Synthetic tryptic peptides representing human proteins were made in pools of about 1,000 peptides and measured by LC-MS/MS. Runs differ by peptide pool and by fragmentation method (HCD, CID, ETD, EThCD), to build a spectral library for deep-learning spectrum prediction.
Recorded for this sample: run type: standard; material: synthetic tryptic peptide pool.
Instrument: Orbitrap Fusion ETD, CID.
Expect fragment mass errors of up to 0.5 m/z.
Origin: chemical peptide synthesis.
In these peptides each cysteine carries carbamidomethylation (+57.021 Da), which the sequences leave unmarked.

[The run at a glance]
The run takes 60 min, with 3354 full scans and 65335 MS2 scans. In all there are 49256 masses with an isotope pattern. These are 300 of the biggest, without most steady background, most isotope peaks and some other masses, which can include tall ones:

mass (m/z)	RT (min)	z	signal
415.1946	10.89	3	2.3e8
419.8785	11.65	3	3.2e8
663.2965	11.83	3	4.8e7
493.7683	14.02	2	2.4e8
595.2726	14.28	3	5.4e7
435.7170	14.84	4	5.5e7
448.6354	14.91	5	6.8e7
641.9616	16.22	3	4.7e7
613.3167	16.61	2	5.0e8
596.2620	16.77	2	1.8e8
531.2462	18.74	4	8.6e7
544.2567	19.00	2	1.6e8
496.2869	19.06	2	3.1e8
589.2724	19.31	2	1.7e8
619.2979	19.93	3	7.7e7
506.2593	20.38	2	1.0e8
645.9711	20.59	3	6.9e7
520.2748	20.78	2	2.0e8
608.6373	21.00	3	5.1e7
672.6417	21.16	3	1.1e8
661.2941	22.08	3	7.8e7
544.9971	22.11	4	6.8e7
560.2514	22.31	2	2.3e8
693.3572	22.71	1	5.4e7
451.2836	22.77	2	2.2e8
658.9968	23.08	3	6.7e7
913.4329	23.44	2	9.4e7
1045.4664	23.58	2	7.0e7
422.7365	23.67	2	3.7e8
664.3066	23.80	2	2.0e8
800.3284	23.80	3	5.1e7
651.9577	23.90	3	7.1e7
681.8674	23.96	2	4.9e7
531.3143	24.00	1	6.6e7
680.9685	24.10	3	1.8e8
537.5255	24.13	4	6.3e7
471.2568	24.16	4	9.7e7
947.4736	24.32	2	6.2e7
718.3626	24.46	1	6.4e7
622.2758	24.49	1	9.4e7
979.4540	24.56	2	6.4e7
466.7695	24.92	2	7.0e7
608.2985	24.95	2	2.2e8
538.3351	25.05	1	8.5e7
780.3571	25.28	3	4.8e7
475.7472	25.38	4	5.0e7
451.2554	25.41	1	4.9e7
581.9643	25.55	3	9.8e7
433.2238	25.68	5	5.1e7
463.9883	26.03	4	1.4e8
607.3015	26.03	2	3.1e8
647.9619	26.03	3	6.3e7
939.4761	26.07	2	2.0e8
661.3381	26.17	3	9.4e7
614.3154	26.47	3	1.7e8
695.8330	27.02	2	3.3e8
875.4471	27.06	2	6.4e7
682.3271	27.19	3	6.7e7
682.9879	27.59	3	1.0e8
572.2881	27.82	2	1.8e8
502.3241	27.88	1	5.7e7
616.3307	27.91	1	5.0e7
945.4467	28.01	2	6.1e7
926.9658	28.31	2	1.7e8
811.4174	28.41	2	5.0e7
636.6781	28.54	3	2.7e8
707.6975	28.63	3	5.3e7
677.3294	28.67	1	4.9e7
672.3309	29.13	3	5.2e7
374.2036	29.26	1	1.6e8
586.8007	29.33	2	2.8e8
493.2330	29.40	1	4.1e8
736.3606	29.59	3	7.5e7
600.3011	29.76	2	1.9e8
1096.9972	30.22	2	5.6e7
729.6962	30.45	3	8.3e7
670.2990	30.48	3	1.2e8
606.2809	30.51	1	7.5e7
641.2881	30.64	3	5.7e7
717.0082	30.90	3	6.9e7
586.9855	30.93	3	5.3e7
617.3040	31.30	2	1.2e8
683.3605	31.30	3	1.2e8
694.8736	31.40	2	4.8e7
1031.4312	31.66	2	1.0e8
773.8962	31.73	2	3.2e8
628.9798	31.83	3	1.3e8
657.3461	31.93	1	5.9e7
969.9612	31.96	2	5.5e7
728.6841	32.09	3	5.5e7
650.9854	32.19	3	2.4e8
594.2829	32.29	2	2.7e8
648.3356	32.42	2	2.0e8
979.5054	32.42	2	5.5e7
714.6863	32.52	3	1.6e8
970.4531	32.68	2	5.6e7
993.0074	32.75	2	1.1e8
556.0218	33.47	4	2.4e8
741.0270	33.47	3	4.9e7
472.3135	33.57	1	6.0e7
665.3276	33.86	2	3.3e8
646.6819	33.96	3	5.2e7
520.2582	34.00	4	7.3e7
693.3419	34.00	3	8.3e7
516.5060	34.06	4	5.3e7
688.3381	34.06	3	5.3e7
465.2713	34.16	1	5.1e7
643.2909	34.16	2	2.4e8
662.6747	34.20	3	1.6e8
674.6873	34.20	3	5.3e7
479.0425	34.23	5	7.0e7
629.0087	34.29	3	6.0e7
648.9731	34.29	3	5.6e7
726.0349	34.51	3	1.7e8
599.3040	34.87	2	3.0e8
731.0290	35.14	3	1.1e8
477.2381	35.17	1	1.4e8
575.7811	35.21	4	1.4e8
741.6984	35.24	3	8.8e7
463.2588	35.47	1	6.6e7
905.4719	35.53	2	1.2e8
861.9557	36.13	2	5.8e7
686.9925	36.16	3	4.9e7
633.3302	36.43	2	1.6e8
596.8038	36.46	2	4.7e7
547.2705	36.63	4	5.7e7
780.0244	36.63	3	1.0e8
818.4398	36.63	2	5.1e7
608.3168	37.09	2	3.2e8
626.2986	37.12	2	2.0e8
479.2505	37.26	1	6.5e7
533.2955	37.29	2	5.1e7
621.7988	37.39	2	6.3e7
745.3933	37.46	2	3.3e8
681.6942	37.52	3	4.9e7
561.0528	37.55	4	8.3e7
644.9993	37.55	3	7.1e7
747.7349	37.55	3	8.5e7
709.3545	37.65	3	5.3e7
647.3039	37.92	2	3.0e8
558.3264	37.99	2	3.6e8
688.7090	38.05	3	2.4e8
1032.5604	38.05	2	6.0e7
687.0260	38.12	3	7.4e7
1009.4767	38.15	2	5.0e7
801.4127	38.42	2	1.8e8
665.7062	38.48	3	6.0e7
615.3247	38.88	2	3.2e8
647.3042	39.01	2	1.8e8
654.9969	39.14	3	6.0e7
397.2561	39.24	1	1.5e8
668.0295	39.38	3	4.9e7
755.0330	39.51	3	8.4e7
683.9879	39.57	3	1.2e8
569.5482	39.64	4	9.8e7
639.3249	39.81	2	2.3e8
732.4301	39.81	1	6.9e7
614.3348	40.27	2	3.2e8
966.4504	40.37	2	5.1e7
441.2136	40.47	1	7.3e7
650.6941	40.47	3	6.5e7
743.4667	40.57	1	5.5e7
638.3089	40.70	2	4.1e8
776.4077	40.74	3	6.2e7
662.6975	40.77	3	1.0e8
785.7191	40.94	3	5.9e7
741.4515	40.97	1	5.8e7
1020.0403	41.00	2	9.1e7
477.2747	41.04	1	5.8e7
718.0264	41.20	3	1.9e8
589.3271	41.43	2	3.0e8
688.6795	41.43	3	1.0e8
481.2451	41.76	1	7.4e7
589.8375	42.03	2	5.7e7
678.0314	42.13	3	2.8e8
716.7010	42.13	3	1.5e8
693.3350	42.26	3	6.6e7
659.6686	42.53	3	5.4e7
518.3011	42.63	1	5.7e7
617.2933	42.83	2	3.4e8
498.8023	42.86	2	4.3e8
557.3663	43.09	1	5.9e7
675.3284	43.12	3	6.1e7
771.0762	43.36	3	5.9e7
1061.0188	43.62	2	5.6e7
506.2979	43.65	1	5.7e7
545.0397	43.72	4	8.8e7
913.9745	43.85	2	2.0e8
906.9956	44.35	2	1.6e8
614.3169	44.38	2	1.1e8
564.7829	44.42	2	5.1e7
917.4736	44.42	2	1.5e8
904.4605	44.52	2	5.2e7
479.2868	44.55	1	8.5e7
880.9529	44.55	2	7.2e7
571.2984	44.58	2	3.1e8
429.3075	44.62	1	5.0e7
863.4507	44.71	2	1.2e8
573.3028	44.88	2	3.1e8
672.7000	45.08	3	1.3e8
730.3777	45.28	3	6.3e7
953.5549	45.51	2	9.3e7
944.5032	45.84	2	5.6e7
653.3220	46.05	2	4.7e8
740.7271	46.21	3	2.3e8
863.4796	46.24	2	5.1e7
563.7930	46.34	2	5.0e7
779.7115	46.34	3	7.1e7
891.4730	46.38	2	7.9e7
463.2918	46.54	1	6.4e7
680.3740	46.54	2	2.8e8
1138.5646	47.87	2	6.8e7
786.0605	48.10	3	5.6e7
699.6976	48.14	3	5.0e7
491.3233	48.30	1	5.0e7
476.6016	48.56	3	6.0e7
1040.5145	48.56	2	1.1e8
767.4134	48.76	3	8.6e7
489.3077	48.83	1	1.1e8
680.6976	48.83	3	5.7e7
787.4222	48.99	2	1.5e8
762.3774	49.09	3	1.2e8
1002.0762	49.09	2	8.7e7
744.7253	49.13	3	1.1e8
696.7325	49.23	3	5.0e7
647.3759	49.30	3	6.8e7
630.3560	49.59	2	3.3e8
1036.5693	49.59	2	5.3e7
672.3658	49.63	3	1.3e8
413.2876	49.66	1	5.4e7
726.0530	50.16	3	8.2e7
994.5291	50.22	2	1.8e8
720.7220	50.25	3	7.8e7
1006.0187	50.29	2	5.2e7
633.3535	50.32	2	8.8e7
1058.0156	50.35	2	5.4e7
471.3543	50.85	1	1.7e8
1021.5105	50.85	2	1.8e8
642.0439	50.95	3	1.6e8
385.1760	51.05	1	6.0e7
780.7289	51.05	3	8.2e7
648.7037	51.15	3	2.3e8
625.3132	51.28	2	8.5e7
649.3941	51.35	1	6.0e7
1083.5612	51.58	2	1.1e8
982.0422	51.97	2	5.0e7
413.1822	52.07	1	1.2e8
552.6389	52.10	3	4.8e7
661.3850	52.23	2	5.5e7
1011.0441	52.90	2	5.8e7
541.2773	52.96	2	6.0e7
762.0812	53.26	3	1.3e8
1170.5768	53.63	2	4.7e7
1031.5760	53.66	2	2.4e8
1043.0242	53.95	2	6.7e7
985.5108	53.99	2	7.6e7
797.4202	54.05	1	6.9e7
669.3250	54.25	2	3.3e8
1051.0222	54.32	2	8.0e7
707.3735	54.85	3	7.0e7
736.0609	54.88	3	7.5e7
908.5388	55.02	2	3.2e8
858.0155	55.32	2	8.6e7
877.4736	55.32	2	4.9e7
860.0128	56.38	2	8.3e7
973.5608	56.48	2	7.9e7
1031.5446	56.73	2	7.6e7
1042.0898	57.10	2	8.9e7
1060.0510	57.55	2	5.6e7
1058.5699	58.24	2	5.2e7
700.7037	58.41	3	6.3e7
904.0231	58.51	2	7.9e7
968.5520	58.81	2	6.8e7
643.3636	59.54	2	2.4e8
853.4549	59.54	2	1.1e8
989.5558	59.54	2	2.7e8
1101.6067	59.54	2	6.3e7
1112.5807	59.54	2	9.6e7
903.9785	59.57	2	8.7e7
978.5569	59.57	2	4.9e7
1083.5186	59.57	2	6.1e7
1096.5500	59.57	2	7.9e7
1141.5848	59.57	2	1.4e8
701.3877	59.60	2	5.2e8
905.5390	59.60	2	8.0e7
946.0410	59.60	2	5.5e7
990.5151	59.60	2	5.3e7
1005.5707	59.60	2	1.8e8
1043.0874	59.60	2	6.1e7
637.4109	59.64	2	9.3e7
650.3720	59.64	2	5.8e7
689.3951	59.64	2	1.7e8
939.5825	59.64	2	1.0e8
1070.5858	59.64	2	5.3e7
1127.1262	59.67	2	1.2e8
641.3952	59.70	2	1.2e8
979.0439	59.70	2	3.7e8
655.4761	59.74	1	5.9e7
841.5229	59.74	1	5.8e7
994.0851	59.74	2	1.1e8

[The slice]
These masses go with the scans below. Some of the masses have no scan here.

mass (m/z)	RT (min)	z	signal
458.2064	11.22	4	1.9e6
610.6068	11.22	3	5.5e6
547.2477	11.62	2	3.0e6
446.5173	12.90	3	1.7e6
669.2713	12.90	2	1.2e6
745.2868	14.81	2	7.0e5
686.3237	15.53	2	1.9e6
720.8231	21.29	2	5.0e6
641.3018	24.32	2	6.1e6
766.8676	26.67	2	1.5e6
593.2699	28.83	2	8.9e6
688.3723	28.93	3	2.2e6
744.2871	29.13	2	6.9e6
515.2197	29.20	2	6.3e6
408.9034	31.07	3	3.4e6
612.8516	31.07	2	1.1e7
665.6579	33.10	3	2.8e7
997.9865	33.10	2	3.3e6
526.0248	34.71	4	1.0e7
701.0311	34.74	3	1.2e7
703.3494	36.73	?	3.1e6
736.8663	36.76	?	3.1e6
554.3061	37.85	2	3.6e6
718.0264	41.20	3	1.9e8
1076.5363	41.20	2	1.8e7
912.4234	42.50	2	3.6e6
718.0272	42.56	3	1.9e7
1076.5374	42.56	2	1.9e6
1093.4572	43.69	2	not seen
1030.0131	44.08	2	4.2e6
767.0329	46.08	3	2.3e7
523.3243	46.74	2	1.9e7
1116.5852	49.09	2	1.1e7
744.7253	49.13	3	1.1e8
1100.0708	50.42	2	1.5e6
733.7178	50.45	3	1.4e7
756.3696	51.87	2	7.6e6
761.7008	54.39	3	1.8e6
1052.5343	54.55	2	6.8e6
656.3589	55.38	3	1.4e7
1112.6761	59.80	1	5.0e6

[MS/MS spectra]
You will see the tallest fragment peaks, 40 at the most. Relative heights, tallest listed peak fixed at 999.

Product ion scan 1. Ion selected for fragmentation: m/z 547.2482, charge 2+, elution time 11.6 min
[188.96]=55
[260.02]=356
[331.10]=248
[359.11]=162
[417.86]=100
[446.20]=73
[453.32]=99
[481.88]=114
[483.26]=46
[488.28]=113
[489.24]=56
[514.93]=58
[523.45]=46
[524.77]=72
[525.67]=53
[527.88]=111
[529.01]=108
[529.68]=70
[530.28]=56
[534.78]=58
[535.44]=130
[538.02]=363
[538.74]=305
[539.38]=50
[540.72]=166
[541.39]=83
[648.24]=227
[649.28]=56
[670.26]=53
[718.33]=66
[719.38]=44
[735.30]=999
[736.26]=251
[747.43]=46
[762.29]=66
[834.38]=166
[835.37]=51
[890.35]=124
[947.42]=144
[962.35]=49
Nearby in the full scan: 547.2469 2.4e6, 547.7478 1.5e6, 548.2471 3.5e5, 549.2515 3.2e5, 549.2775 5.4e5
Sequence: MGAVSCRQGQ [very strong, 99%]
Explained peaks: 735.30 -> y6; 538.02 -> parent-H2O 2+; 260.02 -> b3; 736.26 -> y6 isotope; 331.10 -> a4; 648.24 -> y5; 834.38 -> y7; 359.11 -> b4; 947.42 -> b9; 890.35 -> b8; 481.88 -> y9 2+; 488.28 -> y4; 417.86 -> y7 2+; 453.32 -> y8 2+; 446.20 -> b5; 762.29 -> b7; 718.33 -> y6-NH3; 649.28 -> y5 isotope; 188.96 -> b2; 835.37 -> y7 isotope; 962.35 -> y9

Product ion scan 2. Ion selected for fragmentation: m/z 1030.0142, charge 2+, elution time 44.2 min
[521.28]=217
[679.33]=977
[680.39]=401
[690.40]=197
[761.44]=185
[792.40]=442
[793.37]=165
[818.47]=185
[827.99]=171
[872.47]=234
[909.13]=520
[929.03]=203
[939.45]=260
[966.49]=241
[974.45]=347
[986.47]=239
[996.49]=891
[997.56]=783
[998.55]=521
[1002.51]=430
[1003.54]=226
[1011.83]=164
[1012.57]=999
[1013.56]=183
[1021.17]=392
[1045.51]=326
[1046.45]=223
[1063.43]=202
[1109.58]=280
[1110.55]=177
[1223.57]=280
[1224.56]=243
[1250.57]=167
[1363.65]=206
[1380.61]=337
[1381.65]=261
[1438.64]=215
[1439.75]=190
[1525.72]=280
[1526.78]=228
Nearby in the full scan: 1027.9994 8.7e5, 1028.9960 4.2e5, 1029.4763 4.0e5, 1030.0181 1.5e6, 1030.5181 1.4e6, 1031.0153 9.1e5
Sequence: ELYQSSQNLGFISASTWK [very strong, 99%]
Explained peaks: 679.33 -> y6; 996.49 -> y9; 909.13 -> y16 2+; 792.40 -> y7; 680.39 -> y6 isotope; 1021.17 -> parent-H2O 2+; 1380.61 -> b12; 1045.51 -> b9-H2O; 1525.72 -> y14; 1109.58 -> y10; 1223.57 -> y11; 1381.65 -> b12 isotope; 939.45 -> y8; 1224.56 -> y11 isotope; 1526.78 -> y14 isotope; 521.28 -> y4; 1438.64 -> y13; 1363.65 -> b12-NH3; 1063.43 -> b9; 690.40 -> b6-H2O; 1439.75 -> y13 isotope; 818.47 -> b7-H2O or y15-H2O 2+; 1110.55 -> y10 isotope; 1250.57 -> b11-NH3; 793.37 -> y7 isotope

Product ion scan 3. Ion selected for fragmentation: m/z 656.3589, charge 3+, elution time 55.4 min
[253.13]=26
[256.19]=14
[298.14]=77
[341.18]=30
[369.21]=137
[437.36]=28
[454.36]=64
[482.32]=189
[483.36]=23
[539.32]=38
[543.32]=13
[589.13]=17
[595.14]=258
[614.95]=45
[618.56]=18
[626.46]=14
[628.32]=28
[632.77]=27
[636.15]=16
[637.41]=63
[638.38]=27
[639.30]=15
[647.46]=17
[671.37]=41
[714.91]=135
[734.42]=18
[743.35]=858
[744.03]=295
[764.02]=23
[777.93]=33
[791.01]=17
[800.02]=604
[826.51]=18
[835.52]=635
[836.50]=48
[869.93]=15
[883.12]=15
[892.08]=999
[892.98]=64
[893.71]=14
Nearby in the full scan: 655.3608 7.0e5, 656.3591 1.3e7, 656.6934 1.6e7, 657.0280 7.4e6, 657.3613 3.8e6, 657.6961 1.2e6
Sequence: ALLALGSLESWITAGEHAK [strong, 90%]
Explained peaks: 892.08 -> y17 2+; 743.35 -> y14 2+; 835.52 -> y16 2+; 800.02 -> y15 2+; 595.14 -> y17 3+ or y6-NH3; 482.32 -> b5; 369.21 -> b4; 714.91 -> y13 2+; 298.14 -> b3; 454.36 -> a5; 614.95 -> y11 2+; 671.37 -> y12 2+; 539.32 -> b6; 341.18 -> a4; 632.77 -> y18 3+; 483.36 -> b5 isotope

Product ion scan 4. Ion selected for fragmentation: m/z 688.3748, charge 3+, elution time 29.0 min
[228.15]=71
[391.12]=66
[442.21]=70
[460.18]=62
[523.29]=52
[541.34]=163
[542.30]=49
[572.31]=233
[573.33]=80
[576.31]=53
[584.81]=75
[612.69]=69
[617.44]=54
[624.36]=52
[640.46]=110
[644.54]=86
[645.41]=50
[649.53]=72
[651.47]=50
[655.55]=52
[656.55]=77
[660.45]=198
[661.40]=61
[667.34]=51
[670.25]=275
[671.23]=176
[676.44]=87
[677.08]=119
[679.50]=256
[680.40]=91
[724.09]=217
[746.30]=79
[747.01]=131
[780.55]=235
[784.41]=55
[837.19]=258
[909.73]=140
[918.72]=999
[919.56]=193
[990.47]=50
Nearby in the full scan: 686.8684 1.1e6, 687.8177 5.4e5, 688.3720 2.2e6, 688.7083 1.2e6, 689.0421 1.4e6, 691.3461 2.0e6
Sequence: VQYLISAHHTEVLPTAQR [very strong, 99%]
Explained peaks: 918.72 -> y16 2+; 837.19 -> y15 2+; 780.55 -> y14 2+; 572.31 -> y5; 724.09 -> y13 2+; 909.73 -> y16-H2O 2+; 640.46 -> b11 2+; 676.44 -> a6; 573.33 -> y5 isotope; 746.30 -> b13 2+; 228.15 -> b2; 391.12 -> b3; 784.41 -> y7; 617.44 -> b5; 655.55 -> y17 3+; 667.34 -> y6-H2O

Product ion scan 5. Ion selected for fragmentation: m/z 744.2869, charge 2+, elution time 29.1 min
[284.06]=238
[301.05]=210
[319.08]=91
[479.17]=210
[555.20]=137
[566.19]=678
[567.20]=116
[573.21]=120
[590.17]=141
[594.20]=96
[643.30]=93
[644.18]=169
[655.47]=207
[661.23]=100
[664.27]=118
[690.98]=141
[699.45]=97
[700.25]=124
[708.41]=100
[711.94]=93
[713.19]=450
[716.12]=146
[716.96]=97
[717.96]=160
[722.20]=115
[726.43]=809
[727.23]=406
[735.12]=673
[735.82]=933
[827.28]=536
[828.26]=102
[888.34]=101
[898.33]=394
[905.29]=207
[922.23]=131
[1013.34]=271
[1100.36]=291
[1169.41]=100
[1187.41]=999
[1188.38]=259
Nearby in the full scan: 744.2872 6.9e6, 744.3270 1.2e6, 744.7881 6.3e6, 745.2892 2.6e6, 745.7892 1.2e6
Sequence: WNSSDANFSCYH [very strong, 99%]
Explained peaks: 1187.41 -> y10; 566.19 -> y4; 735.12 -> parent-H2O 2+; 827.28 -> y6; 713.19 -> y5; 898.33 -> y7; 1100.36 -> y9; 1013.34 -> y8; 1188.38 -> y10 isotope; 284.06 -> b2-NH3; 301.05 -> b2; 479.17 -> y3; 905.29 -> b8-NH3; 644.18 -> b6-NH3; 590.17 -> b5; 922.23 -> b8; 573.21 -> b5-NH3; 567.20 -> y4 isotope; 828.26 -> y6 isotope; 661.23 -> b6; 1169.41 -> b10; 594.20 -> y10 2+; 643.30 -> b6-H2O; 319.08 -> y2

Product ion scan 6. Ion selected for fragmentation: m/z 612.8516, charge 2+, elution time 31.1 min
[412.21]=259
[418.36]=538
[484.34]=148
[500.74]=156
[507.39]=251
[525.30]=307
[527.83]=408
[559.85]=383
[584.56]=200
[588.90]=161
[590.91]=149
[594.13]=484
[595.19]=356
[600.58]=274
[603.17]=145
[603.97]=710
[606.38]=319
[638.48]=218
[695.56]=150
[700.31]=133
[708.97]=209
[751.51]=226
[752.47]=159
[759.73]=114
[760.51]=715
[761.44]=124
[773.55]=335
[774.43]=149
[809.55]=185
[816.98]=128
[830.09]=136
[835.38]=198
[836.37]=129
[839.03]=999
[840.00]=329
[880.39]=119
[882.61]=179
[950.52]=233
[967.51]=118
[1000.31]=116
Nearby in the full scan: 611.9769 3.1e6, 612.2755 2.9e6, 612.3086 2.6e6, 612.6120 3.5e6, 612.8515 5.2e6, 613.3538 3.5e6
Sequence: GLSSELLLHQK [very strong, 99%]
Explained peaks: 603.97 -> parent-H2O 2+; 527.83 -> y9 2+; 525.30 -> y4; 412.21 -> y3; 950.52 -> b9; 751.51 -> y6; 638.48 -> y5; 584.56 -> y10 2+; 484.34 -> y8 2+; 700.31 -> b7; 880.39 -> y7; 967.51 -> y8

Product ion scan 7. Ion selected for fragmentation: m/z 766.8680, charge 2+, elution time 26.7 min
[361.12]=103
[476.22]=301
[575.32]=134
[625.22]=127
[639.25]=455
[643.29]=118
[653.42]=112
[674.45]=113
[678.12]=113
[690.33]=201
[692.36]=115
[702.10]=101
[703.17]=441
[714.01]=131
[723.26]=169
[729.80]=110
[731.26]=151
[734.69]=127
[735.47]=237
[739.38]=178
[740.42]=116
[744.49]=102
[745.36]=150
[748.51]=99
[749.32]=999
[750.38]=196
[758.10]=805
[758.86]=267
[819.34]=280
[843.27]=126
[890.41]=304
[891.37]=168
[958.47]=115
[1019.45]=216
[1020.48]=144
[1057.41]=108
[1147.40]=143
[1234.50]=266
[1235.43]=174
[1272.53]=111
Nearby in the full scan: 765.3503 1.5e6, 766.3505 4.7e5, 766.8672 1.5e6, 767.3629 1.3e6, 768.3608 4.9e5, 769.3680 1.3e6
Sequence: GAGLSQEAEDVDVSR [strong, 90%]
Explained peaks: 758.10 -> parent-H2O 2+; 703.17 -> y13 2+; 890.41 -> y8; 476.22 -> y4; 819.34 -> y7; 1234.50 -> y11; 1019.45 -> y9; 690.33 -> y6; 1235.43 -> y11 isotope; 891.37 -> y8 isotope; 1020.48 -> y9 isotope; 1147.40 -> y10; 575.32 -> y5; 625.22 -> b7-H2O; 843.27 -> b9; 643.29 -> b7; 958.47 -> b10; 674.45 -> y12 2+; 1057.41 -> b11; 361.12 -> y3

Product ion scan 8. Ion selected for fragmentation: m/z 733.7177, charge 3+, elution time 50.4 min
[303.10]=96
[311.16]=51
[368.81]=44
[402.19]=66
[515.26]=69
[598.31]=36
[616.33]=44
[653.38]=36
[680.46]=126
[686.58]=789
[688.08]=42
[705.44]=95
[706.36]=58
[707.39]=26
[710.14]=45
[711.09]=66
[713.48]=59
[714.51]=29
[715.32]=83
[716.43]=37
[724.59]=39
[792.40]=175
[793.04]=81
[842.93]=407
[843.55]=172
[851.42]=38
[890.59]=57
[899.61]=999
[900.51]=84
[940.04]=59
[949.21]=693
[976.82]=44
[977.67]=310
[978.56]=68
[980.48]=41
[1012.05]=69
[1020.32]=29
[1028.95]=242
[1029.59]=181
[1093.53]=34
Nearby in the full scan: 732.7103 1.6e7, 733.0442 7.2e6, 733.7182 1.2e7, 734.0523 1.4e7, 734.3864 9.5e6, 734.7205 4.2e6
Sequence: AACVLTYDLVLEDPLELHK [very strong, 99%]
Explained peaks: 899.61 -> y15 2+; 686.58 -> y17 3+; 949.21 -> y16 2+; 842.93 -> y14 2+; 1028.95 -> y17 2+; 792.40 -> y13 2+; 680.46 -> y17-H2O 3+; 303.10 -> b3; 515.26 -> b5; 711.09 -> y12 2+; 402.19 -> b4; 940.04 -> y16-H2O 2+; 890.59 -> y15-H2O 2+; 368.81 -> y6 2+; 616.33 -> b6; 980.48 -> y8; 851.42 -> y7; 653.38 -> y11 2+; 598.31 -> b6-H2O; 1093.53 -> y9

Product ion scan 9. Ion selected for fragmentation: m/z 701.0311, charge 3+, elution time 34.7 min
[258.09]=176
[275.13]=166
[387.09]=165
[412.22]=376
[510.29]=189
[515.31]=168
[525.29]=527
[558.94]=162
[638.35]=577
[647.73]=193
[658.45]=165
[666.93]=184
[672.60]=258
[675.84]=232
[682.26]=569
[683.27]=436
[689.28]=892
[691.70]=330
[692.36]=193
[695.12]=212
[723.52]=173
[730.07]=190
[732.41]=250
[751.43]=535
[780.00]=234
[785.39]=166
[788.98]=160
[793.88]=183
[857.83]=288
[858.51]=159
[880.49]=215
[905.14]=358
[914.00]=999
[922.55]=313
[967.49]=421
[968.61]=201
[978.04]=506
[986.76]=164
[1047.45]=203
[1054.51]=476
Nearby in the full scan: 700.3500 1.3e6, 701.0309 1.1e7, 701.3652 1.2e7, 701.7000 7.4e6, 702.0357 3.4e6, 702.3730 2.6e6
Compared with scan 6, the neutral mass is about 876.38 Da heavier. Recurring here: scan 6's y3, y4, y5, y6, y7 and y8.
Sequence: PECKQSFGLSSELLLHQK [very strong, 98%]
Explained peaks: 914.00 -> b16 2+; 638.35 -> y5; 751.43 -> y6; 525.29 -> y4; 978.04 -> b17 2+; 1054.51 -> y9; 967.49 -> y8; 412.22 -> y3; 905.14 -> b16-H2O 2+; 857.83 -> y15 2+; 732.41 -> b13 2+; 780.00 -> b14-H2O 2+; 675.84 -> b12 2+; 880.49 -> y7; 695.12 -> parent-H2O 3+; 1047.45 -> b9; 968.61 -> y8 isotope; 730.07 -> y13 2+; 666.93 -> b12-H2O 2+; 793.88 -> y14 2+; 258.09 -> y2-NH3 or b4 2+; 723.52 -> b13-H2O 2+; 515.31 -> b9-H2O 2+ or b4; 275.13 -> y2; 785.39 -> y14-NH3 2+ or y14-H2O 2+; 387.09 -> b3; 558.94 -> b10-H2O 2+; 788.98 -> b14 2+

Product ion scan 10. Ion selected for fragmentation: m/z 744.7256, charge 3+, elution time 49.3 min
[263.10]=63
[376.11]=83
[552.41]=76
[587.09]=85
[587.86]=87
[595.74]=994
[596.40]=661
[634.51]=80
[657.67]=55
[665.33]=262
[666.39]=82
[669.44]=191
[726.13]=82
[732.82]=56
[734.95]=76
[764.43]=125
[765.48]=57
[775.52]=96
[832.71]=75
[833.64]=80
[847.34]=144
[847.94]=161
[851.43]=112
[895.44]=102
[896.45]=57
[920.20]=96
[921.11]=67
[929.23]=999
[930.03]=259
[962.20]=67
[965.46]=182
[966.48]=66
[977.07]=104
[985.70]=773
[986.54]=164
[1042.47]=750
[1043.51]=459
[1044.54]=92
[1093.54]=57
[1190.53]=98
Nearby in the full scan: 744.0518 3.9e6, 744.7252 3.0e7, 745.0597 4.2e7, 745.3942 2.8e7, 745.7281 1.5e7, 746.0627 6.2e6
Sequence: FDIYDKLFPQNSVIIEYK [very strong, 99%]
Explained peaks: 929.23 -> y15 2+; 595.74 -> y10 2+; 985.70 -> y16 2+; 1042.47 -> b8; 665.33 -> y5; 669.44 -> y11 2+; 965.46 -> y8; 847.94 -> y14 2+; 764.43 -> y6; 851.43 -> y7; 895.44 -> b7; 1190.53 -> y10; 775.52 -> b13-H2O 2+; 376.11 -> b3; 726.13 -> y12 2+ or b12-H2O 2+; 666.39 -> y5 isotope; 634.51 -> b10 2+; 552.41 -> y4; 734.95 -> b12 2+; 962.20 -> b16 2+; 966.48 -> y8 isotope; 263.10 -> b2; 896.45 -> b7 isotope; 1093.54 -> y9; 765.48 -> y6 isotope

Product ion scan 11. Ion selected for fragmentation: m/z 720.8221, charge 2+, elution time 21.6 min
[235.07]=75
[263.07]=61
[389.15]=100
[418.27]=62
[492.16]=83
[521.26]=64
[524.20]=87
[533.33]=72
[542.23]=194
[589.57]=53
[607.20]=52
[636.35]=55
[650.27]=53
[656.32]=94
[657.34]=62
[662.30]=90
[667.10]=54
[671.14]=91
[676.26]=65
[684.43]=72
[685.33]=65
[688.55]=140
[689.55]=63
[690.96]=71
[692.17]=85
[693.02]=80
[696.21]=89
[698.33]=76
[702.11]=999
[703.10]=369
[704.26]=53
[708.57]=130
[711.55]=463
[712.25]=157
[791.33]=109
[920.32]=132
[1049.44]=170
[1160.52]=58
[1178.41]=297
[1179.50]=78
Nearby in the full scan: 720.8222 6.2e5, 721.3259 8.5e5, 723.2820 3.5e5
Sequence: VYEEEEEDGTLK [very strong, 99%]
Explained peaks: 711.55 -> parent-H2O 2+; 1178.41 -> y10; 1049.44 -> y9; 920.32 -> y8; 791.33 -> y7; 671.14 -> y11 2+; 662.30 -> y6; 1179.50 -> y10 isotope; 235.07 -> a2; 533.33 -> y5; 521.26 -> b4; 418.27 -> y4; 263.07 -> b2; 1160.52 -> y10-H2O; 650.27 -> b5

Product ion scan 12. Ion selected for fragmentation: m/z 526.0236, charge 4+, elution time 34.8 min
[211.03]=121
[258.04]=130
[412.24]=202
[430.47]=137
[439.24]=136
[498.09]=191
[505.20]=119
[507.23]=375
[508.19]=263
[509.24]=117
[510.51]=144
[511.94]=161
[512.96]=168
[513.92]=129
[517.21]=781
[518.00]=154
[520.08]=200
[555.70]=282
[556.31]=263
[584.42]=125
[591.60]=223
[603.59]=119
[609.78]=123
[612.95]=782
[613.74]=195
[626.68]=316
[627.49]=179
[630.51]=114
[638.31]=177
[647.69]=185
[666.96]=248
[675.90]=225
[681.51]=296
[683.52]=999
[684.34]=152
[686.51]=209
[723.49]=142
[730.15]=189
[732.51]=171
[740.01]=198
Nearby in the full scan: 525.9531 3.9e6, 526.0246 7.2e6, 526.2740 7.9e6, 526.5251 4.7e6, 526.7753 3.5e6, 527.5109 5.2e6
Same neutral mass as scan 9, at another charge and at about the same time. Shared peaks include that scan's b12 2+, b13 2+, y3 and y5.
Sequence: PECKQSFGLSSELLLHQK [strong, 90%]
Explained peaks: 612.95 -> y11 2+; 507.23 -> y4-H2O; 675.90 -> b12 2+; 686.51 -> y12 2+; 412.24 -> y3; 498.09 -> b4-NH3; 730.15 -> b6 or y13 2+; 638.31 -> y5; 732.51 -> b13 2+; 439.24 -> b7 2+; 258.04 -> b4 2+ or y2-NH3; 584.42 -> y10 2+

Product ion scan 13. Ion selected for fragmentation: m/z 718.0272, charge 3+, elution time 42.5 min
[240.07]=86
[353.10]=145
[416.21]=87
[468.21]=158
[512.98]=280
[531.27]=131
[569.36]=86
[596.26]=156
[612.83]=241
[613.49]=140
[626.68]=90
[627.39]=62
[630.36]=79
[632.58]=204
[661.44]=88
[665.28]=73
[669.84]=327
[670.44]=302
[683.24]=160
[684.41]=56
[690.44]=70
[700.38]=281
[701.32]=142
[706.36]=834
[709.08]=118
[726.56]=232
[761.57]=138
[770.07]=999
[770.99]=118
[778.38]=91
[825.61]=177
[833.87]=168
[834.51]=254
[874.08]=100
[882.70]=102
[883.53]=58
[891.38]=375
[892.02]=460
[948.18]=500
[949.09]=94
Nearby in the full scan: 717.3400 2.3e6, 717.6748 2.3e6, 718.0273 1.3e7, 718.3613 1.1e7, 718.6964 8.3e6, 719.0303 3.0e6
Sequence: EQLDQSLNSLHQEVDGALR [very strong, 99%]
Explained peaks: 770.07 -> y14 2+; 948.18 -> y17 2+; 891.38 -> y16 2+; 669.84 -> y12 2+; 512.98 -> y9 2+; 612.83 -> y11 2+; 726.56 -> y13 2+; 632.58 -> y17 3+; 833.87 -> y15 2+; 683.24 -> b6-H2O; 468.21 -> b4-H2O; 596.26 -> b5-H2O; 353.10 -> b3-H2O; 531.27 -> y5; 416.21 -> y4; 240.07 -> b2-H2O; 569.36 -> y10 2+; 630.36 -> y6; 684.41 -> b6-H2O isotope

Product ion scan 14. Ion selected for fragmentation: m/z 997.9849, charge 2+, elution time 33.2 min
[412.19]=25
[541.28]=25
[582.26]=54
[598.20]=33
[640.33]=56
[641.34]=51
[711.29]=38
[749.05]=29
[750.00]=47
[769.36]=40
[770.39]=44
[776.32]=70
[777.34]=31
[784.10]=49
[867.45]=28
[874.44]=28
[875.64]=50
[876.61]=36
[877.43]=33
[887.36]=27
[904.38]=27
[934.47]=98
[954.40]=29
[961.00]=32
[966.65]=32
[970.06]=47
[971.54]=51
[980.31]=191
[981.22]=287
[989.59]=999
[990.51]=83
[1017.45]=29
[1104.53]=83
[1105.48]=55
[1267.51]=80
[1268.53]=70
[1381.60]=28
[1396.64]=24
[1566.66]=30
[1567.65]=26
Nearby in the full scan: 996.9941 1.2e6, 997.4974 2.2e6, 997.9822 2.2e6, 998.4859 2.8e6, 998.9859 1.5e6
Sequence: QNSVGEIYSLQGHGFGSSK [strong, 90%]
Explained peaks: 1104.53 -> y11; 1267.51 -> y12; 776.32 -> y8; 1268.53 -> y12 isotope; 1105.48 -> y11 isotope; 582.26 -> y6; 784.10 -> y15 2+; 711.29 -> b7-NH3; 598.20 -> b6-NH3; 777.34 -> y8 isotope; 1566.66 -> y15; 1017.45 -> y10; 874.44 -> b8-NH3; 904.38 -> y9; 887.36 -> y9-NH3; 1567.65 -> y15 isotope; 412.19 -> b4-NH3; 1396.64 -> b13-NH3

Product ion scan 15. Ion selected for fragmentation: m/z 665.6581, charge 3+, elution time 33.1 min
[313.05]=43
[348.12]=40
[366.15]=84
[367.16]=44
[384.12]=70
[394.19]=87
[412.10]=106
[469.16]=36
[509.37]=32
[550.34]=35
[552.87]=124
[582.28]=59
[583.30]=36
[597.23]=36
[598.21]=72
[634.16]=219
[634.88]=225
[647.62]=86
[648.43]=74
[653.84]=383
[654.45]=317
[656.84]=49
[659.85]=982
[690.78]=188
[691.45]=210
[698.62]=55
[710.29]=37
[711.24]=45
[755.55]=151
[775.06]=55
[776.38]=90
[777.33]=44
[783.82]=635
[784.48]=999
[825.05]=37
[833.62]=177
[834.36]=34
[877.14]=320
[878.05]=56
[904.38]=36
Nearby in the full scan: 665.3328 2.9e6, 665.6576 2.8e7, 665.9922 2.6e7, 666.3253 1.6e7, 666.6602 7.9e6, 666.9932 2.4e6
The same neutral mass as scan 14, at another charge and at about the same time. Recurring here: scan 14's y6, y8, y9 and y15 2+.
Sequence: QNSVGEIYSLQGHGFGSSK [very strong, 99%]
Explained peaks: 659.85 -> parent-H2O 3+; 783.82 -> y15 2+; 877.14 -> y17 2+; 634.16 -> y12 2+; 690.78 -> y13 2+; 833.62 -> y16 2+; 755.55 -> y14 2+; 552.87 -> y11 2+; 412.10 -> b4-NH3; 776.38 -> y8; 598.21 -> b6-NH3; 582.28 -> y6; 711.24 -> b7-NH3; 777.33 -> y8 isotope; 313.05 -> b3-NH3; 710.29 -> b7-H2O; 597.23 -> b6-H2O; 904.38 -> y9; 469.16 -> b5-NH3; 509.37 -> y10 2+

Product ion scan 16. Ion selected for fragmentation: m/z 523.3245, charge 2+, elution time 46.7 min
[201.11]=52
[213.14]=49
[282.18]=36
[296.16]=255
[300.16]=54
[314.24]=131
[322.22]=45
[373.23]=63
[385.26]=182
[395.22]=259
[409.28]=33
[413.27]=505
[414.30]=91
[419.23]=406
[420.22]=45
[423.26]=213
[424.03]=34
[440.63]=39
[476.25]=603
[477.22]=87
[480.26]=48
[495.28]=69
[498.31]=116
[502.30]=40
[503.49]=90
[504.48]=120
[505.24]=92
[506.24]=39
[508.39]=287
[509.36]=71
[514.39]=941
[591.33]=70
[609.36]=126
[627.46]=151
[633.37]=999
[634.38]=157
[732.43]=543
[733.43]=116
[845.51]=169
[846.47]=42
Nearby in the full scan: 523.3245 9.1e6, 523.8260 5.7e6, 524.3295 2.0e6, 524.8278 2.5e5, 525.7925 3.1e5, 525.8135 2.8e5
Sequence: LSIVLTPRF [very strong, 99%]
Explained peaks: 633.37 -> y5; 514.39 -> parent-H2O 2+; 732.43 -> y6; 413.27 -> b4; 419.23 -> y3; 508.39 -> b5-H2O; 395.22 -> b4-H2O; 296.16 -> b3-H2O; 423.26 -> y7 2+; 385.26 -> a4; 845.51 -> y7; 634.38 -> y5 isotope; 627.46 -> b6; 314.24 -> b3; 609.36 -> b6-H2O; 498.31 -> a5; 733.43 -> y6 isotope; 414.30 -> b4 isotope; 201.11 -> b2; 420.22 -> y3 isotope; 322.22 -> y2; 846.47 -> y7 isotope; 502.30 -> y4-H2O

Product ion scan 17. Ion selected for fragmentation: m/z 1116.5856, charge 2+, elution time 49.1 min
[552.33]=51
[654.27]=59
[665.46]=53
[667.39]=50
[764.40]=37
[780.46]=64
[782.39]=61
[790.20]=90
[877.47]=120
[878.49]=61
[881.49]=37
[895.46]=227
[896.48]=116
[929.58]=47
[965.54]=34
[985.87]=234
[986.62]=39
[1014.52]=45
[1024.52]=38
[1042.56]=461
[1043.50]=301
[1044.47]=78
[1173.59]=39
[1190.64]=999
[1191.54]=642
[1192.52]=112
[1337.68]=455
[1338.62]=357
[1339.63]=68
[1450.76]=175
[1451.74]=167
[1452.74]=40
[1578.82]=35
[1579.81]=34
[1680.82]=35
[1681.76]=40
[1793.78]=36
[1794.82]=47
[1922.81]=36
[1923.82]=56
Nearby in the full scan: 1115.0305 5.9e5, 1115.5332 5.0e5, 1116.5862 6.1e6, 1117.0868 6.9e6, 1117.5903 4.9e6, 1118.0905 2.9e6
Same neutral mass as scan 10, in a different charge state and at about the same time. Shared peaks include scan 10's b7, b8, y4, y5, y8, y10 and y16 2+.
Sequence: FDIYDKLFPQNSVIIEYK [very strong, 99%]
Explained peaks: 1190.64 -> y10; 1191.54 -> y10 isotope; 1042.56 -> b8; 1337.68 -> y11; 1338.62 -> y11 isotope; 1043.50 -> b8 isotope; 985.87 -> y16 2+; 895.46 -> b7; 1450.76 -> y12; 1451.74 -> y12 isotope; 877.47 -> b7-H2O; 896.48 -> b7 isotope; 790.20 -> y13 2+; 782.39 -> b6; 654.27 -> b5; 665.46 -> y5; 552.33 -> y4; 1014.52 -> a8; 1681.76 -> b14 isotope; 1173.59 -> y10-NH3; 1024.52 -> b8-H2O; 1680.82 -> b14; 1578.82 -> y13; 965.54 -> y8; 1579.81 -> y13 isotope

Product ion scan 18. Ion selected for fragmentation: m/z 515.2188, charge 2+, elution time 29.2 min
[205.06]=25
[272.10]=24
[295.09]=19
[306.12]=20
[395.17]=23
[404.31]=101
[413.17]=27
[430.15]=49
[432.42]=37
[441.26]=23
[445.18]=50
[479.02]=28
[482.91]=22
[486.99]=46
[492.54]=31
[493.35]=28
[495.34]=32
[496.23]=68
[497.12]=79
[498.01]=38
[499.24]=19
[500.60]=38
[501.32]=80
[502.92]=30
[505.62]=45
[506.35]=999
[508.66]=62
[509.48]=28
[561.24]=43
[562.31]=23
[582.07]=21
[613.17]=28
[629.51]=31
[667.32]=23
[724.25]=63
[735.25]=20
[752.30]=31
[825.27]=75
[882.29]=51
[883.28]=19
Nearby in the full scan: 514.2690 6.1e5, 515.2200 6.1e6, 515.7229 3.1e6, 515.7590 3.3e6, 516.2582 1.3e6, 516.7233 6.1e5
Sequence: FGTYEHFE [very strong, 99%]
Explained peaks: 506.35 -> parent-H2O 2+; 404.31 -> y6-H2O 2+; 825.27 -> y6; 724.25 -> y5; 561.24 -> y4; 413.17 -> y6 2+; 205.06 -> b2; 306.12 -> b3; 735.25 -> b6; 295.09 -> y2

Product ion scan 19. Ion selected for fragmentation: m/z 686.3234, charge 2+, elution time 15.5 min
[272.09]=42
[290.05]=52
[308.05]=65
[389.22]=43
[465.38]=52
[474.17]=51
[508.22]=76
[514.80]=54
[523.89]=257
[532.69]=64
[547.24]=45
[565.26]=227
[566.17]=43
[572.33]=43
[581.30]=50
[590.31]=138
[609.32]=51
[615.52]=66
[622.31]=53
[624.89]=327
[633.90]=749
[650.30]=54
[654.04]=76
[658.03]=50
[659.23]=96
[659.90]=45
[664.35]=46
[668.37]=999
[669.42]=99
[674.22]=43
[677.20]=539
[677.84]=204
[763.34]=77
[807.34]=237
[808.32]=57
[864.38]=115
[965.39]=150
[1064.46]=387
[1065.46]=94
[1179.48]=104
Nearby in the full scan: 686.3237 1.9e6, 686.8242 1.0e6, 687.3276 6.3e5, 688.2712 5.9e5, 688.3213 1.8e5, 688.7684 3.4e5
Sequence: HPATGTPTTTVDSS [very strong, 99%]
Explained peaks: 633.90 -> b13 2+; 677.20 -> parent-H2O 2+; 1064.46 -> b11; 624.89 -> b13-H2O 2+; 523.89 -> b11-H2O 2+; 807.34 -> y8; 565.26 -> b6; 965.39 -> y10 or b10; 590.31 -> b12 2+; 864.38 -> b9; 1179.48 -> b12; 1065.46 -> b11 isotope; 763.34 -> b8; 508.22 -> y5; 308.05 -> y3; 532.69 -> b11 2+; 808.32 -> y8 isotope; 290.05 -> y3-H2O; 609.32 -> y6; 547.24 -> b6-H2O; 566.17 -> b6 isotope

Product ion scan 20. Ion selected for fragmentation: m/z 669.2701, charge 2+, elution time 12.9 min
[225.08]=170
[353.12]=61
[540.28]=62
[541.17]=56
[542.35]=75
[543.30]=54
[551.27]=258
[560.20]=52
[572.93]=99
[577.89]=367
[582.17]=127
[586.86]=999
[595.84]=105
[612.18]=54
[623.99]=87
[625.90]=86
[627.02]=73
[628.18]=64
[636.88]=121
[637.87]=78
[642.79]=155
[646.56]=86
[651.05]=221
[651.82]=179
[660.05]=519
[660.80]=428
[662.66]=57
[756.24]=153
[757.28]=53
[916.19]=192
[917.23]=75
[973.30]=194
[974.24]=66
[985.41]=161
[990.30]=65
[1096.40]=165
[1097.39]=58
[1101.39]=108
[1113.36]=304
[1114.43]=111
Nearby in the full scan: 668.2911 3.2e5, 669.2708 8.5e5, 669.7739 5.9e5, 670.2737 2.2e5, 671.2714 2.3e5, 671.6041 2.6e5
Sequence: SHQCNECGKAF [very strong, 99%]
Explained peaks: 586.86 -> b10 2+; 660.05 -> parent-H2O 2+; 577.89 -> b10-H2O 2+; 1113.36 -> y9; 551.27 -> b9 2+; 973.30 -> b8; 916.19 -> b7; 225.08 -> b2; 1096.40 -> y9-NH3; 985.41 -> y8; 756.24 -> b6; 582.17 -> y5; 1114.43 -> y9 isotope; 1101.39 -> b9; 625.90 -> y10 2+; 917.23 -> b7 isotope; 974.24 -> b8 isotope; 353.12 -> b3; 1097.39 -> y9-NH3 isotope; 757.28 -> b6 isotope

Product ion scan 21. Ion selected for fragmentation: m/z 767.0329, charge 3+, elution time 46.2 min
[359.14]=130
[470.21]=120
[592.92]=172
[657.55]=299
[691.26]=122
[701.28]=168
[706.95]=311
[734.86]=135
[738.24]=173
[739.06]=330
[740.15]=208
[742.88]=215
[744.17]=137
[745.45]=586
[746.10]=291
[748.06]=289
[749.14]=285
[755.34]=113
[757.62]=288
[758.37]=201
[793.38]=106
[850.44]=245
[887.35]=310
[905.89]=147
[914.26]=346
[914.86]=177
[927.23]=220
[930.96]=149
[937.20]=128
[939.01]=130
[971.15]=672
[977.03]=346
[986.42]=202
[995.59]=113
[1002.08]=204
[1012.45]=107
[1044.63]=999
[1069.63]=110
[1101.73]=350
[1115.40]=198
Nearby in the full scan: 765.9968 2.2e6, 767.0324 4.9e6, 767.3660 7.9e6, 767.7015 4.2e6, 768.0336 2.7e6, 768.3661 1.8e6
Sequence: PNFLQNTARAAEVWM[+15.9949]DEYK [very strong, 99%]
Explained peaks: 1044.63 -> y17 2+; 971.15 -> y16 2+; 1101.73 -> y18 2+; 914.26 -> y15 2+; 706.95 -> b13 2+; 887.35 -> y6; 657.55 -> b12 2+; 850.44 -> y14 2+; 742.88 -> y12 2+; 986.42 -> y7; 1115.40 -> y8; 592.92 -> b11 2+; 701.28 -> y5; 930.96 -> b16 2+; 359.14 -> b3; 995.59 -> b17 2+; 793.38 -> y13 2+

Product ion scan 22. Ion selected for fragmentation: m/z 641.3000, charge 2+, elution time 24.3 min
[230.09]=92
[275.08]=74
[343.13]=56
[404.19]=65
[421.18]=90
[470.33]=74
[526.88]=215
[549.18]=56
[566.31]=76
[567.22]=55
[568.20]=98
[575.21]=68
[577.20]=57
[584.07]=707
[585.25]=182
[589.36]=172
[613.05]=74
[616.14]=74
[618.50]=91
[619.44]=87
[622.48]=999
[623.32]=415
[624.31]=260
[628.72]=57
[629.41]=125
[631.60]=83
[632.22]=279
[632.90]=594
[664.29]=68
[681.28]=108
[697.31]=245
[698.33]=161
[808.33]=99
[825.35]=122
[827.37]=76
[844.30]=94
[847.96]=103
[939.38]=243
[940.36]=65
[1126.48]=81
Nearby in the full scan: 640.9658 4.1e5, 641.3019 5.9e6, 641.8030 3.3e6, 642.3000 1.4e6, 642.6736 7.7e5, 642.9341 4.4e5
Sequence: DNLNQLYQHH [very strong, 99%]
Explained peaks: 584.07 -> y9 2+ or y4; 632.22 -> parent-H2O 2+; 697.31 -> y5; 939.38 -> y7; 526.88 -> y8 2+; 585.25 -> b5; 698.33 -> b6; 825.35 -> y6; 681.28 -> b6-NH3; 808.33 -> y6-NH3; 568.20 -> b5-NH3; 844.30 -> b7-NH3; 230.09 -> b2; 421.18 -> y3; 1126.48 -> b9; 566.31 -> y4-H2O; 275.08 -> y2-H2O; 470.33 -> y7 2+; 404.19 -> y3-NH3; 940.36 -> y7 isotope; 343.13 -> b3

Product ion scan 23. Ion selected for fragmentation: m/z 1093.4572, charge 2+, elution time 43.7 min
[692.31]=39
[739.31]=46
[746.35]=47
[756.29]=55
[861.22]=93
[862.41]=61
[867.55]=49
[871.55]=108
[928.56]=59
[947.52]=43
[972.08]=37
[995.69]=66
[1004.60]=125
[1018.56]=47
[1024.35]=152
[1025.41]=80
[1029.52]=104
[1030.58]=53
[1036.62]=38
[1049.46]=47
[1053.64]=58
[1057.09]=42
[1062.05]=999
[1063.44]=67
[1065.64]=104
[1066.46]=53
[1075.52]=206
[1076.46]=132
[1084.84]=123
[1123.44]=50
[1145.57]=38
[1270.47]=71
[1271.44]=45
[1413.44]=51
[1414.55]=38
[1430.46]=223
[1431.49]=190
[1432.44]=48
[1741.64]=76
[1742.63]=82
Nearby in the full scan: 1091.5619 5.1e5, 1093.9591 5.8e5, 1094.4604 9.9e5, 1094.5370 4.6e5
Sequence: GWSNPTICFVYDQTHSNC [very strong, 99%]
Explained peaks: 1430.46 -> y11; 1431.49 -> y11 isotope; 1024.35 -> y8; 1004.60 -> b17 2+; 871.55 -> y14 2+; 861.22 -> y7; 1742.63 -> y14 isotope; 1025.41 -> y8 isotope; 1741.64 -> y14; 1270.47 -> y10; 1063.44 -> b9; 862.41 -> y7 isotope; 928.56 -> y15 2+; 756.29 -> b7; 1413.44 -> y11-NH3; 1123.44 -> y9; 746.35 -> y6; 739.31 -> b7-NH3; 1271.44 -> y10 isotope; 1414.55 -> y11-NH3 isotope; 1145.57 -> b10-NH3; 972.08 -> y16 2+

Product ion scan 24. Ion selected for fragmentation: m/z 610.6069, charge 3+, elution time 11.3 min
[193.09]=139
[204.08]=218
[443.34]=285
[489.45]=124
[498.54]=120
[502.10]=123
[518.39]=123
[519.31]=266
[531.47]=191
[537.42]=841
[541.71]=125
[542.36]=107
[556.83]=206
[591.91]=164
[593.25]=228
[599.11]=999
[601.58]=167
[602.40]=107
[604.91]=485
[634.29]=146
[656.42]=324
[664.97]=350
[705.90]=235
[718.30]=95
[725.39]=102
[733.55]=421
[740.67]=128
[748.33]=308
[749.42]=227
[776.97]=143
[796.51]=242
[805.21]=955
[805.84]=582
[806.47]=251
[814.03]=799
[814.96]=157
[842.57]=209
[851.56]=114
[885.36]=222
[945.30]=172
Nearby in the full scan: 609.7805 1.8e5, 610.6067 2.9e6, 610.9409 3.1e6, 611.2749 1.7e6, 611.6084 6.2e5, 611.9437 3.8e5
Sequence: GYGSHSEVQHNDVSEGK [very strong, 99%]
Explained peaks: 599.11 -> b11 2+; 805.21 -> y15 2+; 537.42 -> y15 3+; 814.03 -> b15 2+; 604.91 -> parent-H2O 3+; 733.55 -> y13 2+; 664.97 -> y12 2+; 656.42 -> b12 2+; 748.33 -> y7; 443.34 -> y8 2+; 519.31 -> y5; 796.51 -> y15-H2O 2+; 705.90 -> b13 2+; 885.36 -> y8; 204.08 -> y2; 842.57 -> b16 2+; 556.83 -> y10 2+; 945.30 -> b9; 634.29 -> y6; 776.97 -> y14 2+; 193.09 -> a2; 541.71 -> b10 2+; 489.45 -> y13 3+; 518.39 -> y14 3+; 502.10 -> b5; 718.30 -> b7

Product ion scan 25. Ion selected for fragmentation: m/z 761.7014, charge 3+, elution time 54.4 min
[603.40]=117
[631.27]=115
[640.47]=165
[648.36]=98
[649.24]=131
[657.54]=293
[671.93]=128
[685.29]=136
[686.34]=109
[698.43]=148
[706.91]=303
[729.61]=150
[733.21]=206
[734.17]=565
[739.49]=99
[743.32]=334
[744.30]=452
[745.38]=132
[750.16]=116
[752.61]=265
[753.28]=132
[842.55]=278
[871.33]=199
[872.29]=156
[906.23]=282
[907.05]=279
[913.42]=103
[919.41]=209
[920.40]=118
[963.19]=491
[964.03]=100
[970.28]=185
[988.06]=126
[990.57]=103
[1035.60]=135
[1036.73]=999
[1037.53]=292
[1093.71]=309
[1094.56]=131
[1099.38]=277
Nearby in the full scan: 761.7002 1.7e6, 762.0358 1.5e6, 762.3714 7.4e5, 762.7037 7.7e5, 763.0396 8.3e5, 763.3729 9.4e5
Against scan 21, the neutral mass is about 15.99 Da lighter. Recurring here: that scan's b12 2+ and b13 2+. Shifted by that mass, divided by the ion's charge: scan 21's y5 to 685.29, y6 to 871.33, y7 to 970.28, y8 to 1099.38, y14 2+ to 842.55.
Sequence: PNFLQNTARAAEVWMDEYK [very strong, 99%]
Explained peaks: 1036.73 -> y17 2+; 963.19 -> y16 2+; 1093.71 -> y18 2+; 706.91 -> b13 2+; 657.54 -> b12 2+; 842.55 -> y14 2+; 1099.38 -> y8; 871.33 -> y6; 970.28 -> y7; 685.29 -> y5

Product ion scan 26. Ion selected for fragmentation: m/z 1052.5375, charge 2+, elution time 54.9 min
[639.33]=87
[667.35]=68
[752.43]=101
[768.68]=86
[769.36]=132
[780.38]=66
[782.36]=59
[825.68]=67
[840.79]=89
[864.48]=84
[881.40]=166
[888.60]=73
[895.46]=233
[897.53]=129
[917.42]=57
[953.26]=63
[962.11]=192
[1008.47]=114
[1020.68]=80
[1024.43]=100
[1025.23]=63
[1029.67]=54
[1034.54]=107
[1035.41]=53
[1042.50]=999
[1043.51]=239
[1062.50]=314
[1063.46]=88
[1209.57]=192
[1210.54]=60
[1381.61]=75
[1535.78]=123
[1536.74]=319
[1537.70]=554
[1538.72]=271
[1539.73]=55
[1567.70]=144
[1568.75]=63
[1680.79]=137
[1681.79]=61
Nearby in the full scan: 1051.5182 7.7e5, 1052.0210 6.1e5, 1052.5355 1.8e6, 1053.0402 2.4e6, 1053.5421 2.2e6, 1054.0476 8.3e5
Relative to scan 10, the neutral mass is about 128.09 Da lighter. Shared peaks include that scan's b7, b8 and b16 2+. Shifted by that mass: that scan's y10 to 1062.50 (y9 here).
Sequence: FDIYDKLFPQNSVIIEY [very strong, 99%]
Explained peaks: 1042.50 -> b8; 1062.50 -> y9; 895.46 -> b7; 962.11 -> b16 2+; 1209.57 -> y10; 1567.70 -> b13; 1680.79 -> b14; 897.53 -> b15 2+; 1024.43 -> b8-H2O; 1063.46 -> y9 isotope; 1381.61 -> b11; 1568.75 -> b13 isotope; 1681.79 -> b14 isotope; 1210.54 -> y10 isotope; 782.36 -> b6

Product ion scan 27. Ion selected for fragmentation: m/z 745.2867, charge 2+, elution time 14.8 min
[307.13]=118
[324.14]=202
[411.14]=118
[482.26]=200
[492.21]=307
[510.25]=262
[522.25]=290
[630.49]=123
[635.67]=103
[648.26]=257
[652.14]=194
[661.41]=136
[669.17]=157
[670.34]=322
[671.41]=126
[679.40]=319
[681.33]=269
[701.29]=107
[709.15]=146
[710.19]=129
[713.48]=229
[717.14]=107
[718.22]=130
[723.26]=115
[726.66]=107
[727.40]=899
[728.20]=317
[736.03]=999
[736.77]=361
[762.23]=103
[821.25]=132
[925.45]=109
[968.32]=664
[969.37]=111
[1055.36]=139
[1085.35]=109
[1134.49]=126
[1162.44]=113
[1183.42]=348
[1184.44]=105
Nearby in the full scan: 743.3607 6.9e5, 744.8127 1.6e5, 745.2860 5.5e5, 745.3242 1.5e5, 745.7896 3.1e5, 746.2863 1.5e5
Sequence: CDECGKAFSQSSN [very strong, 99%]
Explained peaks: 736.03 -> parent-H2O 2+; 968.32 -> b8; 1183.42 -> b10; 679.40 -> b12 2+; 522.25 -> y5; 669.17 -> y6; 1055.36 -> b9; 821.25 -> b7; 307.13 -> y3; 411.14 -> b7 2+; 723.26 -> y7-NH3; 969.37 -> b8 isotope; 925.45 -> y9; 1085.35 -> y10; 1184.44 -> b10 isotope; 635.67 -> b11 2+

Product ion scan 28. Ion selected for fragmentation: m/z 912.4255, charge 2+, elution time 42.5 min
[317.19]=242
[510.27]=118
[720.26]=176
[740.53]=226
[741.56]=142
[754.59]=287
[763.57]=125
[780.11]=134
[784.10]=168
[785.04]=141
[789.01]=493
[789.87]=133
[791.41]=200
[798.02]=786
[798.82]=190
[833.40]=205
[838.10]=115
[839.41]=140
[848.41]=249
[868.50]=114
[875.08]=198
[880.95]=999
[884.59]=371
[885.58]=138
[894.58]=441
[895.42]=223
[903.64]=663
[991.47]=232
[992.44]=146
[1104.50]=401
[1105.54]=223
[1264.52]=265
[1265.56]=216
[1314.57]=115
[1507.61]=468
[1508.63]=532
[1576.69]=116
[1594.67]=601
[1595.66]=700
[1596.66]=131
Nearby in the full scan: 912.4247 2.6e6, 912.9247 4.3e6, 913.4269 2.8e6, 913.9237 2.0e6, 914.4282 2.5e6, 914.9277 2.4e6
Sequence: LPSPDSGHSLLCGWSPGG [very strong, 99%]
Explained peaks: 798.02 -> b15 2+; 903.64 -> parent-H2O 2+; 1594.67 -> b15; 1507.61 -> b14; 1104.50 -> b11; 754.59 -> b14 2+; 1264.52 -> b12; 317.19 -> y4; 991.47 -> b10; 1105.54 -> b11 isotope; 1265.56 -> b12 isotope; 833.40 -> y8; 791.41 -> b8; 875.08 -> b17 2+; 720.26 -> y7; 992.44 -> b10 isotope; 510.27 -> b5; 1576.69 -> b15-H2O; 1314.57 -> y13

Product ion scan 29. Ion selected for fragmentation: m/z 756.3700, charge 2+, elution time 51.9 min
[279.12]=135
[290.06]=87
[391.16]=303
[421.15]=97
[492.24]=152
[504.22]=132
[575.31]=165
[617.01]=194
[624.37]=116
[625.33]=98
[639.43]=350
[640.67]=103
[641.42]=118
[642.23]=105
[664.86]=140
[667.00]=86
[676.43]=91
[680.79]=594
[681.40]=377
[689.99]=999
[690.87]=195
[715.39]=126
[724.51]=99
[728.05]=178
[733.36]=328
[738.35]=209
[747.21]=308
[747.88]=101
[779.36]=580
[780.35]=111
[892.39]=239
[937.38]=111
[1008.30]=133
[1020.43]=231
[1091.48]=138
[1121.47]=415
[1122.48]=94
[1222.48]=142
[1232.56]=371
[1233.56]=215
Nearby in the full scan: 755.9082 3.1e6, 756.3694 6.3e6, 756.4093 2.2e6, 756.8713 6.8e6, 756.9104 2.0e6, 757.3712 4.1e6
Sequence: SFWAQLGM[+15.9949]ALTRD [very strong, 99%]
Explained peaks: 689.99 -> b12 2+; 779.36 -> y7; 1121.47 -> b10; 639.43 -> y11 2+; 733.36 -> b6; 747.21 -> parent-H2O 2+; 391.16 -> y3; 892.39 -> y8; 1020.43 -> y9; 575.31 -> y5; 492.24 -> b4; 1222.48 -> b11; 1091.48 -> y10; 1008.30 -> b9; 504.22 -> y4; 715.39 -> b6-H2O; 937.38 -> b8; 780.35 -> y7 isotope; 421.15 -> b3; 1122.48 -> b10 isotope; 290.06 -> y2

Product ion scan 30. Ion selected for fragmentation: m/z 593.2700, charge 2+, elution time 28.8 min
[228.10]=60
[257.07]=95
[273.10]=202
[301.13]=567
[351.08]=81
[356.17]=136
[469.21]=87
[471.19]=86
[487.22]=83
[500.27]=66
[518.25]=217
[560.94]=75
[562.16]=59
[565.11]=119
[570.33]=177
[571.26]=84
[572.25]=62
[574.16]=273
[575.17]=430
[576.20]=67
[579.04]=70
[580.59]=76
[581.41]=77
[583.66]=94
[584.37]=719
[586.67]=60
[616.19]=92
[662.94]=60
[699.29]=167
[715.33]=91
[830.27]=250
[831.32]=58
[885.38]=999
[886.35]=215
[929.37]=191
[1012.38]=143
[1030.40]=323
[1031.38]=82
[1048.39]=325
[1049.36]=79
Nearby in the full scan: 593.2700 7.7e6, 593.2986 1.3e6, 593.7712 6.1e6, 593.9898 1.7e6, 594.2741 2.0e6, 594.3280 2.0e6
Sequence: HYWEVDVTH [very strong, 99%]
Explained peaks: 885.38 -> y7; 584.37 -> parent-H2O 2+; 301.13 -> b2; 1048.39 -> y8; 1030.40 -> b8; 830.27 -> b6; 886.35 -> y7 isotope; 273.10 -> a2; 929.37 -> b7; 570.33 -> y5; 699.29 -> y6; 1012.38 -> b8-H2O; 356.17 -> y3; 257.07 -> y2; 616.19 -> b4; 715.33 -> b5; 469.21 -> b3-H2O; 471.19 -> y4; 571.26 -> y5 isotope; 487.22 -> b3; 1031.38 -> b8 isotope; 1049.36 -> y8 isotope; 831.32 -> b6 isotope

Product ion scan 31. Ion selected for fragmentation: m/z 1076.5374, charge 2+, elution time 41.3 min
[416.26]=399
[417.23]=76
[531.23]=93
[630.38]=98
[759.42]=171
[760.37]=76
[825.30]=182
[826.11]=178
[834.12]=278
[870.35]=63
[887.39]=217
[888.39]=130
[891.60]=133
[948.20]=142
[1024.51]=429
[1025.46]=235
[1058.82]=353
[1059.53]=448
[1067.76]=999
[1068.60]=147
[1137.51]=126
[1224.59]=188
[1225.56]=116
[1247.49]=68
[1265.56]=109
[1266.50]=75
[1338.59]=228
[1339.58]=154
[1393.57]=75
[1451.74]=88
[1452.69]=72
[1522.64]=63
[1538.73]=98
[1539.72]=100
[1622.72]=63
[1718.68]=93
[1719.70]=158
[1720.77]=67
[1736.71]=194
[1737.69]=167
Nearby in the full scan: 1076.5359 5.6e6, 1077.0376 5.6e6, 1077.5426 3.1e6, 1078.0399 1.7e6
Same neutral mass as scan 13, in a different charge state. The peaks in common include that scan's y4, y5, y6, y15 2+, y16 2+ and y17 2+.
Sequence: EQLDQSLNSLHQEVDGALR [very strong, 99%]
Explained peaks: 1067.76 -> parent-H2O 2+; 1024.51 -> y9; 416.26 -> y4; 834.12 -> y15 2+; 1025.46 -> y9 isotope; 1338.59 -> y12; 887.39 -> y8; 1736.71 -> b15; 1224.59 -> y11; 759.42 -> y7; 1737.69 -> b15 isotope; 1719.70 -> b15-NH3; 1339.58 -> y12 isotope; 948.20 -> y17 2+; 891.60 -> y16 2+; 888.39 -> y8 isotope; 1137.51 -> y10; 1225.56 -> y11 isotope; 1265.56 -> b11; 1539.72 -> y14 isotope; 1538.73 -> y14; 630.38 -> y6; 1718.68 -> b15-H2O; 531.23 -> y5; 1451.74 -> y13; 417.23 -> y4 isotope; 760.37 -> y7 isotope; 1266.50 -> b11 isotope; 1393.57 -> b12; 1452.69 -> y13 isotope; 1247.49 -> b11-H2O; 1720.77 -> b15-NH3 isotope; 1522.64 -> b13; 870.35 -> y8-NH3

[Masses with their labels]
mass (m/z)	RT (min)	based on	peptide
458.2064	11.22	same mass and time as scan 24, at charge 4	GYGSHSEVQHNDVSEGK
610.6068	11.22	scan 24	GYGSHSEVQHNDVSEGK
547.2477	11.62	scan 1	MGAVSCRQGQ
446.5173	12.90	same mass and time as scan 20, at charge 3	SHQCNECGKAF
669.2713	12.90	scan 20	SHQCNECGKAF
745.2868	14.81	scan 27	CDECGKAFSQSSN
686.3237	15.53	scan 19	HPATGTPTTTVDSS
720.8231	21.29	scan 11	VYEEEEEDGTLK
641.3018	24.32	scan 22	DNLNQLYQHH
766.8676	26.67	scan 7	GAGLSQEAEDVDVSR
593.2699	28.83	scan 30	HYWEVDVTH
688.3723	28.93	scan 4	VQYLISAHHTEVLPTAQR
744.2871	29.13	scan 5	WNSSDANFSCYH
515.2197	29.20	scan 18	FGTYEHFE
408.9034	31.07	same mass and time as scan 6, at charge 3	GLSSELLLHQK
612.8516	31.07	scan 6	GLSSELLLHQK
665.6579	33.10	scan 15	QNSVGEIYSLQGHGFGSSK
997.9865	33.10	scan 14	QNSVGEIYSLQGHGFGSSK
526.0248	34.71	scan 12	PECKQSFGLSSELLLHQK
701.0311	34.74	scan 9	PECKQSFGLSSELLLHQK
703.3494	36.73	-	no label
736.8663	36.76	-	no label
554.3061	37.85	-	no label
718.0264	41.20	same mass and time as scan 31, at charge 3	EQLDQSLNSLHQEVDGALR
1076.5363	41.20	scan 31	EQLDQSLNSLHQEVDGALR
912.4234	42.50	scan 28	LPSPDSGHSLLCGWSPGG
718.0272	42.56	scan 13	EQLDQSLNSLHQEVDGALR
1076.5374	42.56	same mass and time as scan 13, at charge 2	EQLDQSLNSLHQEVDGALR
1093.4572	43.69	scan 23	GWSNPTICFVYDQTHSNC
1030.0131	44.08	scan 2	ELYQSSQNLGFISASTWK
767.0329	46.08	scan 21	PNFLQNTARAAEVWM[+15.9949]DEYK
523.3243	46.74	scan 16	LSIVLTPRF
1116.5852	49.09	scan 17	FDIYDKLFPQNSVIIEYK
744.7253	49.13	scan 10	FDIYDKLFPQNSVIIEYK
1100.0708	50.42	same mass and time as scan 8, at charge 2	AACVLTYDLVLEDPLELHK
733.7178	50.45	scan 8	AACVLTYDLVLEDPLELHK
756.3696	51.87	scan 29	SFWAQLGM[+15.9949]ALTRD
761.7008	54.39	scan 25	PNFLQNTARAAEVWMDEYK
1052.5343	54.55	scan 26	FDIYDKLFPQNSVIIEY
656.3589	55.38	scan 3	ALLALGSLESWITAGEHAK
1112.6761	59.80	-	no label